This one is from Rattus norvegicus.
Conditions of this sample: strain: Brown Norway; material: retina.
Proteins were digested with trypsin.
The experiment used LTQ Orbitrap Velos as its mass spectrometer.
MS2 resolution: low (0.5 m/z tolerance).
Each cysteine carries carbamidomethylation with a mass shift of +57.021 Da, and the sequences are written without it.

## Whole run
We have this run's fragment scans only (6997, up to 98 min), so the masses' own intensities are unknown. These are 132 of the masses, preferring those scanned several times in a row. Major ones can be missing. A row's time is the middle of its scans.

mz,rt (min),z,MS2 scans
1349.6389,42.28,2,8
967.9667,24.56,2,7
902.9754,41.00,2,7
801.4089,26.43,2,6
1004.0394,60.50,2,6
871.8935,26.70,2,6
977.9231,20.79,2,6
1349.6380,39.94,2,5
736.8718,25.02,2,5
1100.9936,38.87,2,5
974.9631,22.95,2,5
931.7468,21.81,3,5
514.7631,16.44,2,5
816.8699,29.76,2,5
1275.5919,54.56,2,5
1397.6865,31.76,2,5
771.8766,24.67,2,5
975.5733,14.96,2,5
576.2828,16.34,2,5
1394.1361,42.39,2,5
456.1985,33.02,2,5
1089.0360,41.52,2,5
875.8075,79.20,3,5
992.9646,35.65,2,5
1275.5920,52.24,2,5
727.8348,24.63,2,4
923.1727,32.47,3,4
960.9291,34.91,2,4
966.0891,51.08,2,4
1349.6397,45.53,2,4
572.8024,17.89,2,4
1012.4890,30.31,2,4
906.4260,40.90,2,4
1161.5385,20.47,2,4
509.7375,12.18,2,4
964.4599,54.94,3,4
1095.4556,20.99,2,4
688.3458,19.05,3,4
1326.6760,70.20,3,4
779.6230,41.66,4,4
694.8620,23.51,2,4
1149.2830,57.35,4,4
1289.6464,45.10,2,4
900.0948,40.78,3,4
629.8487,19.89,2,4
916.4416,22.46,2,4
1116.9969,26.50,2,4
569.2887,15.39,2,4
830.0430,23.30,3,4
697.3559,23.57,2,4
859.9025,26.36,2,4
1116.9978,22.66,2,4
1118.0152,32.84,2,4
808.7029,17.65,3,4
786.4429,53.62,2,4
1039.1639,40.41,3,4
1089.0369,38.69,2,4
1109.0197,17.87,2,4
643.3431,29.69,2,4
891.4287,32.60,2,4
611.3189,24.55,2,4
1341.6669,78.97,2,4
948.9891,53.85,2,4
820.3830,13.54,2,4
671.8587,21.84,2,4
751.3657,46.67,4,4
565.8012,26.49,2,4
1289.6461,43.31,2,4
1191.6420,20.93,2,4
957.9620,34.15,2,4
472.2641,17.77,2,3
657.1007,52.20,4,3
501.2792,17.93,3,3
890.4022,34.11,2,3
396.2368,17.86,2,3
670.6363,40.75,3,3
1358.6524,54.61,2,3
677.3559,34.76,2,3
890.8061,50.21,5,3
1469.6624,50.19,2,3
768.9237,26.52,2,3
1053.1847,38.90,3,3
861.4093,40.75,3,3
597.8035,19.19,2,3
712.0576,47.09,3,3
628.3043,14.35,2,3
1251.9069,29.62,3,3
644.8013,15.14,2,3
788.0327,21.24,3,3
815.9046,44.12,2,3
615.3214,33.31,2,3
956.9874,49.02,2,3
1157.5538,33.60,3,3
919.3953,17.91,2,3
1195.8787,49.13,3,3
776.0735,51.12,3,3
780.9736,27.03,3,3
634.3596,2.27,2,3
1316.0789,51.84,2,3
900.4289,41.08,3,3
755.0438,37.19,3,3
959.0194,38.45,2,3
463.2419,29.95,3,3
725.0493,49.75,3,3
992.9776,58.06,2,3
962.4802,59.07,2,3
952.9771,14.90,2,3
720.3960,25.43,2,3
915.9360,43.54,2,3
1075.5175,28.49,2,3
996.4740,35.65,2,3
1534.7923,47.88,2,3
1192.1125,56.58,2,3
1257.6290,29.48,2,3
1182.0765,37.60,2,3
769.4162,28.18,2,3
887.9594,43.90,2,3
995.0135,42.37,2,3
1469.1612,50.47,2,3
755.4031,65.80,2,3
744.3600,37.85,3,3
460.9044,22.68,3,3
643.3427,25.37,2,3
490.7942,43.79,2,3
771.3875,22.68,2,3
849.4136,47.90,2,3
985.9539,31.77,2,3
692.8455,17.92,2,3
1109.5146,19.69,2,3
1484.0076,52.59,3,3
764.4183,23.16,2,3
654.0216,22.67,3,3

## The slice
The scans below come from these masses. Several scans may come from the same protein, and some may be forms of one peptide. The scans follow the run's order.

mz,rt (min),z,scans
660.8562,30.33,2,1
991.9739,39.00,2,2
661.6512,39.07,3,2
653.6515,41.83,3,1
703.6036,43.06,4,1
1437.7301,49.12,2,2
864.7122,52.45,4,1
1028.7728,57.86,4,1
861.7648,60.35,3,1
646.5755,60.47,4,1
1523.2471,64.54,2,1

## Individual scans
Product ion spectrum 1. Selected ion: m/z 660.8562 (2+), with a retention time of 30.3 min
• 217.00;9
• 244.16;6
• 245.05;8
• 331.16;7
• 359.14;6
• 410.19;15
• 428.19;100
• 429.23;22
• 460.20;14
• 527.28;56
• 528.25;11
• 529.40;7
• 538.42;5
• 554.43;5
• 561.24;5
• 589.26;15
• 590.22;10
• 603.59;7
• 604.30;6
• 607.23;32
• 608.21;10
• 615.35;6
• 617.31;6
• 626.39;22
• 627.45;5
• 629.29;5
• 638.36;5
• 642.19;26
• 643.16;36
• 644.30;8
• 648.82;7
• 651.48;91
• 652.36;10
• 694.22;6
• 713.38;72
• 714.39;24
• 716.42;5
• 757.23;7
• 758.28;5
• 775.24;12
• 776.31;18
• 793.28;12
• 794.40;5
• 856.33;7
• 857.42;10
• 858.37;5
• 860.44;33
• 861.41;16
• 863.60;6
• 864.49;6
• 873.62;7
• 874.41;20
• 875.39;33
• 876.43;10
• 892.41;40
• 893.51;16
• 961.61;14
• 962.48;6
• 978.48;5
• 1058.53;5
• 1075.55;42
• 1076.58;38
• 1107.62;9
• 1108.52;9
Best candidate: IMNTFSVVPSPK at M+1 90% / TTQNLRM[Oxidation]TIAR 5%
Annotation, taking the likeliest candidate: 217.00 a(2), 244.16 y(2), 245.05 b(2), 359.14 b(3), 410.19 y(4)-H2O, 428.19 y(4), 429.23 y(4) isotope, 460.20 b(4), 527.28 y(5), 528.25 y(5) isotope, 538.42 y(10)++, 589.26 b(5)-H2O, 607.23 b(5), 608.21 b(5) isotope, 626.39 y(6), 627.45 y(6) isotope, 651.48 p-H2O++, 694.22 b(6), 713.38 y(7), 714.39 y(7) isotope, 775.24 b(7)-H2O, 776.31 b(7)-NH3, 793.28 b(7), 794.40 b(7) isotope, 860.44 y(8), 861.41 y(8) isotope, 864.49 a(8), 874.41 b(8)-H2O, 875.39 b(8)-NH3, 876.43 b(8)-NH3 isotope, 892.41 b(8), 893.51 b(8) isotope, 961.61 y(9), 962.48 y(9) isotope, 1075.55 y(10)

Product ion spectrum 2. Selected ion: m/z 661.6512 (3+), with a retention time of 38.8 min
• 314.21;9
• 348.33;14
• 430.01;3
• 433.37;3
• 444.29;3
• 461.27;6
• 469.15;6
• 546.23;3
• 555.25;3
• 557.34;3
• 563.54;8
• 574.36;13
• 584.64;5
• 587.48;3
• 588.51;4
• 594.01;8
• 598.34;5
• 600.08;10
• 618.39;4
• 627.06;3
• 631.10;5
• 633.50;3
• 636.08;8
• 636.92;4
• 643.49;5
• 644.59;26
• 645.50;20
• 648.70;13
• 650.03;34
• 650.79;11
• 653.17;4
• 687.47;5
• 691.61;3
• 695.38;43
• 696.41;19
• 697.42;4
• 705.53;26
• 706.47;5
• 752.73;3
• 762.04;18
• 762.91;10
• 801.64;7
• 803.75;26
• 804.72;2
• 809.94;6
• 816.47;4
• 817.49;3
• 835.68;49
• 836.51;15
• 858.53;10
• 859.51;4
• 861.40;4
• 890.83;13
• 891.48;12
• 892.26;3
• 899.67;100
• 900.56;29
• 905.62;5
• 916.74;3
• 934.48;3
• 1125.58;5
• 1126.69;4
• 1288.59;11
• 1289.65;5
Best candidate: GQQFILEHGDYPEFFR 99%
Annotation: 314.21 b(3), 348.33 y(5)++, 444.29 b(4)-NH3, 461.27 b(4), 563.54 b(10)++, 574.36 b(5), 598.34 y(4), 600.08 y(14)+++, 648.70 y(10)++, 687.47 b(6), 695.38 y(5), 696.41 y(5) isotope, 705.53 y(11)++, 762.04 y(12)++, 816.47 b(7), 835.68 y(13)++, 858.53 y(6), 859.51 y(6) isotope, 899.67 y(14)++, 1125.58 b(10), 1126.69 b(10) isotope, 1288.59 b(11), 1289.65 b(11) isotope

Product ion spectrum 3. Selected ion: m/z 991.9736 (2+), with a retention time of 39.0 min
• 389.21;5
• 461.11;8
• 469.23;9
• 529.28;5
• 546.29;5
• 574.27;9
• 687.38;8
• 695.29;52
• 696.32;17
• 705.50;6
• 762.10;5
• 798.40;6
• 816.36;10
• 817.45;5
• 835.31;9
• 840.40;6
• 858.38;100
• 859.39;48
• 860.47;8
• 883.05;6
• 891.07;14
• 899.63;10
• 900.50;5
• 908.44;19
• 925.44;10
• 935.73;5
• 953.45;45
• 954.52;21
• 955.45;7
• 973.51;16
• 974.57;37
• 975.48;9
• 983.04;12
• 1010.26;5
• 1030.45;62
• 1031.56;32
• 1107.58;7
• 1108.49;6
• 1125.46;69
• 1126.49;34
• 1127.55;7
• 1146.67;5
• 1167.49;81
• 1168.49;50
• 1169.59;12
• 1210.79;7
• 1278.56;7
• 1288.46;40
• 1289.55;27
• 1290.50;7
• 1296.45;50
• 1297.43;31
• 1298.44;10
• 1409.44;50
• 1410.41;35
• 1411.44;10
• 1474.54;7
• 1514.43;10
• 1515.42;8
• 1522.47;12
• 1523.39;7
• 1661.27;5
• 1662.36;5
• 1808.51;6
The same neutral mass as scan 2, at another charge and at about the same time. The peaks in common include that scan's b(10), b(11), y(5), y(6), y(11)++, y(12)++, y(13)++ and y(14)++.
Best candidate: GQQFILEHGDYPEFFR 99%
Annotation: 461.11 b(4), 469.23 y(3), 546.29 a(5), 574.27 b(5), 687.38 b(6), 695.29 y(5), 696.32 y(5) isotope, 705.50 y(11)++, 762.10 y(12)++, 798.40 b(7)-H2O, 816.36 b(7), 817.45 b(7) isotope, 835.31 y(13)++, 840.40 y(6)-H2O, 858.38 y(6), 859.39 y(6) isotope, 899.63 y(14)++, 925.44 a(8), 953.45 b(8), 954.52 b(8) isotope, 973.51 y(7), 983.04 p-H2O++, 1030.45 y(8), 1031.56 y(8) isotope, 1107.58 b(10)-H2O, 1125.46 b(10), 1126.49 b(10) isotope, 1167.49 y(9), 1168.49 y(9) isotope, 1278.56 y(10)-H2O, 1288.46 b(11), 1289.55 b(11) isotope, 1296.45 y(10), 1297.43 y(10) isotope, 1409.44 y(11), 1410.41 y(11) isotope

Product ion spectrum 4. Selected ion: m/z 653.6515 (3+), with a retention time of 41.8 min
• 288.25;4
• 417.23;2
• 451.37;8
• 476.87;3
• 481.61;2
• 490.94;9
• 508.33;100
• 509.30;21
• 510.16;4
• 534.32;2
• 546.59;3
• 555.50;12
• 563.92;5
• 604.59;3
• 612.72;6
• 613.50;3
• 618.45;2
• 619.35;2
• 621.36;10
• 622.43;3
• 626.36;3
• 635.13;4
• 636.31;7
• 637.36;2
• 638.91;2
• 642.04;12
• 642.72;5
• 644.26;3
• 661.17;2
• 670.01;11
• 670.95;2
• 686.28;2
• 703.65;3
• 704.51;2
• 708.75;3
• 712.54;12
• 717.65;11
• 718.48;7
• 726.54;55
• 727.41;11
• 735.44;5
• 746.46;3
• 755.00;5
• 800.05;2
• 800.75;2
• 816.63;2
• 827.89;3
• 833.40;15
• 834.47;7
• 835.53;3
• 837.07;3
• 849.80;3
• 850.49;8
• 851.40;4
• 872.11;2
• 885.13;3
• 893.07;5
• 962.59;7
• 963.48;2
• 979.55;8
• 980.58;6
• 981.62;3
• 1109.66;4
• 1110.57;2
Best candidate: FSFHTNVFEDNIGYLR 99%
Annotation: 288.25 y(2), 451.37 y(3), 490.94 b(8)++, 508.33 y(4), 509.30 y(4) isotope, 555.50 b(9)++, 563.92 y(9)++, 621.36 y(5), 622.43 y(5) isotope, 670.01 b(11)++, 717.65 b(12)-H2O++, 726.54 b(12)++, 735.44 y(6), 755.00 b(13)++, 833.40 b(7), 834.47 b(7) isotope, 850.49 y(7), 851.40 y(7) isotope, 893.07 b(15)++, 979.55 y(8)

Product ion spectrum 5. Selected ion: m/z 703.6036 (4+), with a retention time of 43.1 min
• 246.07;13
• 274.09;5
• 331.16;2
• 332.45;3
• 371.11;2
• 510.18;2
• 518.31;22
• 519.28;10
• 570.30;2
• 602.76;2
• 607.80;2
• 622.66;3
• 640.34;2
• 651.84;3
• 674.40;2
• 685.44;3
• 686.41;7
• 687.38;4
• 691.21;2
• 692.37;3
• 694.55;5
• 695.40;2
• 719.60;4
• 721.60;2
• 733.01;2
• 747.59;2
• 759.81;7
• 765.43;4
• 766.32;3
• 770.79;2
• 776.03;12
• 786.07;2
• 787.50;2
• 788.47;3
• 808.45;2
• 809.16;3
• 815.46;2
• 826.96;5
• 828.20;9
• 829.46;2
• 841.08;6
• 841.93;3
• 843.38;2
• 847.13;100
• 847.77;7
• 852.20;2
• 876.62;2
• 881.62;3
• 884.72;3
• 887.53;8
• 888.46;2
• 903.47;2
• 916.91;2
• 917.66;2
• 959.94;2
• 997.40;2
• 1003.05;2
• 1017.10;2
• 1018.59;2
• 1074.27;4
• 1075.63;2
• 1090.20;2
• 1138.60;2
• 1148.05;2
Best candidate: CIGGVIFFHETLYQKDDNGVPFVR 99%
Annotation: 246.07 a(2), 331.16 b(3), 518.31 y(4), 519.28 y(4) isotope, 674.40 y(6), 776.03 y(13)++ or y(19)+++, 788.47 y(7), 828.20 y(21)+++, 847.13 y(22)+++ or b(22)+++

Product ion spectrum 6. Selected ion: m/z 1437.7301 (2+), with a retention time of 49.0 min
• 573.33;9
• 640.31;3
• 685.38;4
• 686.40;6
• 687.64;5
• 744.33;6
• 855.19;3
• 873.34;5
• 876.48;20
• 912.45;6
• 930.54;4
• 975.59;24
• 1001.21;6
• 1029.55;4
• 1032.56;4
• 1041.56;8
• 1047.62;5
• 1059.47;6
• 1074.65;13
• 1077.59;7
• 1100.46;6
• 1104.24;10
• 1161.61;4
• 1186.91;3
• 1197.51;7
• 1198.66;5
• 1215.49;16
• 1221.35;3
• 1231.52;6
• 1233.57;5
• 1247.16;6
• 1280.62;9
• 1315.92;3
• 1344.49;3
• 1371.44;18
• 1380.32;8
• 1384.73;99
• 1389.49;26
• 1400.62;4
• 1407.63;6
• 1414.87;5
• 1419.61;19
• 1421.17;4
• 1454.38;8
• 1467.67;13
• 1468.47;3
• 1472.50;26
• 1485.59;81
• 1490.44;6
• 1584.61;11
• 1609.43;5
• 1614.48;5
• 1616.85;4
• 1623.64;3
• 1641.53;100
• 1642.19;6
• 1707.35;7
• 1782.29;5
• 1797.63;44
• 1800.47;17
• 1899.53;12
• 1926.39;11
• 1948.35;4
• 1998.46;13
Best candidate: SVGATDGSSWEGVGVTPNVVVSSELALTR 90%
Annotation: 573.33 y(5), 685.38 y(6)-NH3, 744.33 b(9)-H2O, 876.48 y(8), 975.59 y(9), 1059.47 b(11)-H2O, 1074.65 y(10), 1100.46 y(21)++, 1215.49 b(13)-H2O, 1233.57 b(13), 1280.62 y(25)++, 1344.49 y(27)++, 1371.44 b(15)-H2O, 1384.73 y(13), 1389.49 b(15), 1467.67 y(14)-H2O, 1472.50 b(16)-H2O, 1485.59 y(14), 1490.44 b(16), 1584.61 y(15), 1623.64 y(16)-H2O, 1641.53 y(16), 1797.63 y(18), 1800.47 b(19), 1899.53 b(20)

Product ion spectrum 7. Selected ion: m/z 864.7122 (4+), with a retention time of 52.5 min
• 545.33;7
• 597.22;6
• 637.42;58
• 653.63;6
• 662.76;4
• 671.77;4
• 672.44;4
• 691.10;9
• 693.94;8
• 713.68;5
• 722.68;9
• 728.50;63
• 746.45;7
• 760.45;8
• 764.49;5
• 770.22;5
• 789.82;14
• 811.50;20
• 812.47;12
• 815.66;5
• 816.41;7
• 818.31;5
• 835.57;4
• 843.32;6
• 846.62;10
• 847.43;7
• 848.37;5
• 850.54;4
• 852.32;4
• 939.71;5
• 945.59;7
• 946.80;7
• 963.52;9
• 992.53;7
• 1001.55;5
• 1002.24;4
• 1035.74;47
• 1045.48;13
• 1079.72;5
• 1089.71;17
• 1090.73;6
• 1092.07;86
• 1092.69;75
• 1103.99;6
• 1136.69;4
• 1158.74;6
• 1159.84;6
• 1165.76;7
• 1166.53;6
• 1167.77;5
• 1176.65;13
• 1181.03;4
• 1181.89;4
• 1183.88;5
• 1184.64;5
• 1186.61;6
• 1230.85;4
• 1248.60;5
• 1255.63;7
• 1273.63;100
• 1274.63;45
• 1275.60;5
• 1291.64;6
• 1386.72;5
Best candidate: TAHIPEDAKDRIPGIVPMQIPSPEVFEDLIK 90%
Annotation: 545.33 y(9)++, 637.42 y(11)++, 691.10 b(19)+++, 693.94 y(12)++, 728.50 b(20)+++, 789.82 b(22)+++, 945.59 b(9)-H2O, 963.52 b(9), 992.53 y(8), 1035.74 b(19)++, 1089.71 y(9), 1090.73 y(9) isotope, 1092.07 b(20)++, 1176.65 y(10), 1255.63 y(11)-H2O, 1273.63 y(11), 1274.63 y(11) isotope, 1386.72 y(12)

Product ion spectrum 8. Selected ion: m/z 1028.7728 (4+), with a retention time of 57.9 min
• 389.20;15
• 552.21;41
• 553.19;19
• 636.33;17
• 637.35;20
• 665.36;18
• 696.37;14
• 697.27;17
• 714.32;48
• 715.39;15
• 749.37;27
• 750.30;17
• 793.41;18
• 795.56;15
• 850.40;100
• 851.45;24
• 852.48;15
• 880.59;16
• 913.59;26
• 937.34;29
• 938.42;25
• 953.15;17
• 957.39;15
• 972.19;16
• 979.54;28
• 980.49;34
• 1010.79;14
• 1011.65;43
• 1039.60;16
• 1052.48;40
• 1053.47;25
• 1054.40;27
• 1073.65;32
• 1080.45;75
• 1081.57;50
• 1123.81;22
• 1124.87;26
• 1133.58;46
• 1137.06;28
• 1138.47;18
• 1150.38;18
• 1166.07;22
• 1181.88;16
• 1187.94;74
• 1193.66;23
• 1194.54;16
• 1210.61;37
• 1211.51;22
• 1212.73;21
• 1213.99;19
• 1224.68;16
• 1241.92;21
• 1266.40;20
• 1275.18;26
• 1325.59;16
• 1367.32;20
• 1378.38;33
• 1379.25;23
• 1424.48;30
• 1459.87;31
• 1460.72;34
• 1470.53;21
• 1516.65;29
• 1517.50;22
Best candidate: NGSITQIPILTMPNDDITHPIPDLTGYITEGQIYVDR at M+1 85%
Annotation: 389.20 y(3), 552.21 y(4), 553.19 y(4) isotope, 665.36 y(5), 696.37 b(7)-H2O, 697.27 b(7)-NH3, 714.32 b(7), 715.39 b(7) isotope, 793.41 y(6), 850.40 y(7), 851.45 y(7) isotope, 979.54 y(8), 1080.45 y(9), 1081.57 y(9) isotope, 1133.58 y(30)+++, 1137.06 b(21)++, 1138.47 b(11), 1193.66 y(10), 1194.54 y(10) isotope, 1378.38 b(26)++, 1459.87 b(27)++

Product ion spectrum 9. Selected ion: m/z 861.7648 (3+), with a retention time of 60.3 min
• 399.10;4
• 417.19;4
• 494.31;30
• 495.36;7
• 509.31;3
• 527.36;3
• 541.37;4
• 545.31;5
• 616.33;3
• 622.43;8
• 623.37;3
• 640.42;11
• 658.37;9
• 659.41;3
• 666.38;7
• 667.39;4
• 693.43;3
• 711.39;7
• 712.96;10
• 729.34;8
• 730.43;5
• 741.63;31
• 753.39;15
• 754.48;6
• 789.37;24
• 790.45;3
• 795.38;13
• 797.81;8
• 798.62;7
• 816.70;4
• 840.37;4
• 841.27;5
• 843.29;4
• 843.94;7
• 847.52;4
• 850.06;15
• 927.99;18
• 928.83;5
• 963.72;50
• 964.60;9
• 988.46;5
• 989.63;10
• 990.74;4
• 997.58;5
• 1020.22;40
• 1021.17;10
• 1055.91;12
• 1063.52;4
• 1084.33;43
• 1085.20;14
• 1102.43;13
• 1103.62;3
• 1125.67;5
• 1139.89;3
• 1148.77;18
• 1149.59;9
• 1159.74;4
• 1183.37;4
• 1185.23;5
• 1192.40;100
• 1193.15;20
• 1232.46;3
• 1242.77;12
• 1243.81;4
Best candidate: VTSEGALAEMLGADLQMLSGDPHLK 99%
Annotation: 417.19 b(4), 494.31 y(4), 495.36 y(4) isotope, 545.31 b(6), 640.42 b(7)-H2O, 658.37 b(7), 659.41 b(7) isotope, 666.38 y(6), 667.39 y(6) isotope, 711.39 b(8)-H2O, 712.96 y(13)++, 729.34 b(8), 730.43 b(8) isotope, 741.63 y(14)++, 753.39 y(7), 754.48 y(7) isotope, 795.38 y(23)+++, 797.81 y(15)++, 840.37 b(9)-H2O, 927.99 y(17)++, 963.72 y(18)++, 997.58 y(9), 1020.22 y(19)++, 1055.91 y(20)++, 1084.33 y(21)++, 1102.43 b(11), 1103.62 b(11) isotope, 1125.67 y(10), 1148.77 y(22)++, 1192.40 y(23)++, 1242.77 y(24)++

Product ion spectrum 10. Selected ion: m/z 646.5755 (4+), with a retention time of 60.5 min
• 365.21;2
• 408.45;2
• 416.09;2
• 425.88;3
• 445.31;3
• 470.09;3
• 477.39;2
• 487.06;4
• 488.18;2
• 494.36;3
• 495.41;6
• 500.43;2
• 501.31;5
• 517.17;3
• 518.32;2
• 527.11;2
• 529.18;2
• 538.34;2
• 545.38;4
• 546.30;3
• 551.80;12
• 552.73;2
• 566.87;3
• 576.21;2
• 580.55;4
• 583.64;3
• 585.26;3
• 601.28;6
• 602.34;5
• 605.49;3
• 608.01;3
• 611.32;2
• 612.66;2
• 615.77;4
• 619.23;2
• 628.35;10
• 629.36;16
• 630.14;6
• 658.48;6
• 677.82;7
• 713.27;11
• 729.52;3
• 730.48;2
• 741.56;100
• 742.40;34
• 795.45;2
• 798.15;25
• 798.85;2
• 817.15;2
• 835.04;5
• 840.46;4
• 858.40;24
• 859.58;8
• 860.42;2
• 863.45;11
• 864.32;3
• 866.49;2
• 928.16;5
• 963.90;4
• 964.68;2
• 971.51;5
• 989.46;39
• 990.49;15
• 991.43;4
The same neutral mass as scan 9, in a different charge state and at about the same time. Shared peaks include that scan's b(6), b(7), b(8), y(4), y(13)++, y(14)++ and y(15)++.
Best candidate: VTSEGALAEMLGADLQMLSGDPHLK 90%
Annotation: 494.36 y(4), 545.38 b(6), 551.80 b(11)++, 658.48 b(7), 713.27 y(13)++, 729.52 b(8), 741.56 y(14)++, 798.15 y(15)++, 858.40 b(9), 863.45 y(16)++, 866.49 y(8), 989.46 b(10), 990.49 b(10) isotope

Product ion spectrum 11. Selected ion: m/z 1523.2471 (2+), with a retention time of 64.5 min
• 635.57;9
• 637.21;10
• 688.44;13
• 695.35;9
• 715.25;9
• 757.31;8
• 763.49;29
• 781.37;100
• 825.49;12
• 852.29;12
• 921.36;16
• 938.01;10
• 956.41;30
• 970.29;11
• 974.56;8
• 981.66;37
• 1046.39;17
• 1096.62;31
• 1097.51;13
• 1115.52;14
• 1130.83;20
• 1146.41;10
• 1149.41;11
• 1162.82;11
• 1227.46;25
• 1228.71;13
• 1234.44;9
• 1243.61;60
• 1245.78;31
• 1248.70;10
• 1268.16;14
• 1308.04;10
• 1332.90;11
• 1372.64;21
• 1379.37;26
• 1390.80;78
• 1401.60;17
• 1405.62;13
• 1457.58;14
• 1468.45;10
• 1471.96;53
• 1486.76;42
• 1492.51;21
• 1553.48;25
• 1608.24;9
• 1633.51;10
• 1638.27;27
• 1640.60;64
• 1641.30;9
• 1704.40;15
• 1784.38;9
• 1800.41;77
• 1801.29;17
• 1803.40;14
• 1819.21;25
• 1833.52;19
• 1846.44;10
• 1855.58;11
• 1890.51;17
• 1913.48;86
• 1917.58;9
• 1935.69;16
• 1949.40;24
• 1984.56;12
Best candidate: FNIGGPTSSISALCSYFFDEAPPVLLDK 90%
Annotation: 757.31 b(8)-NH3, 763.49 y(7)-H2O, 781.37 y(7), 852.29 y(8), 956.41 b(10)-H2O, 974.56 b(10), 981.66 y(9), 1096.62 y(10), 1097.51 y(10) isotope, 1115.52 b(12)-NH3, 1227.46 b(13)-H2O, 1243.61 y(11), 1245.78 b(13), 1372.64 y(12)-H2O, 1390.80 y(12), 1405.62 b(14), 1492.51 b(15), 1553.48 y(13), 1640.60 y(14), 1800.41 y(15), 1801.29 y(15) isotope, 1913.48 y(16)

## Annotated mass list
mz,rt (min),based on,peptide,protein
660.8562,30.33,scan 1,IMNTFSVVPSPK at M+1,Tubb5 (or a close relative)
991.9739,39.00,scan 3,GQQFILEHGDYPEFFR,Crygn
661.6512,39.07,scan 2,GQQFILEHGDYPEFFR,Crygn
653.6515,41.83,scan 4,FSFHTNVFEDNIGYLR,Rbp3
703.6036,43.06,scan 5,CIGGVIFFHETLYQKDDNGVPFVR,Aldoc
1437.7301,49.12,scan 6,SVGATDGSSWEGVGVTPNVVVSSELALTR,Rbp3
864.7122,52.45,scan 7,TAHIPEDAKDRIPGIVPMQIPSPEVFEDLIK,Rbp3
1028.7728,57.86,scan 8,NGSITQIPILTMPNDDITHPIPDLTGYITEGQIYVDR at M+1,Atp6v1b2
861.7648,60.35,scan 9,VTSEGALAEMLGADLQMLSGDPHLK,Rbp3
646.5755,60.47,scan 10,VTSEGALAEMLGADLQMLSGDPHLK,Rbp3
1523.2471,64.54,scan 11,FNIGGPTSSISALCSYFFDEAPPVLLDK,Rbp3

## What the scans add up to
- Scans 4, 6, 7, 9, 10 and 11: 5 peptides of Retinol-binding protein 3 (Rbp3, G3V8Q4). These scans cover residues 973-1044, 1081-1108 and 1195-1223 of its 1234 residues.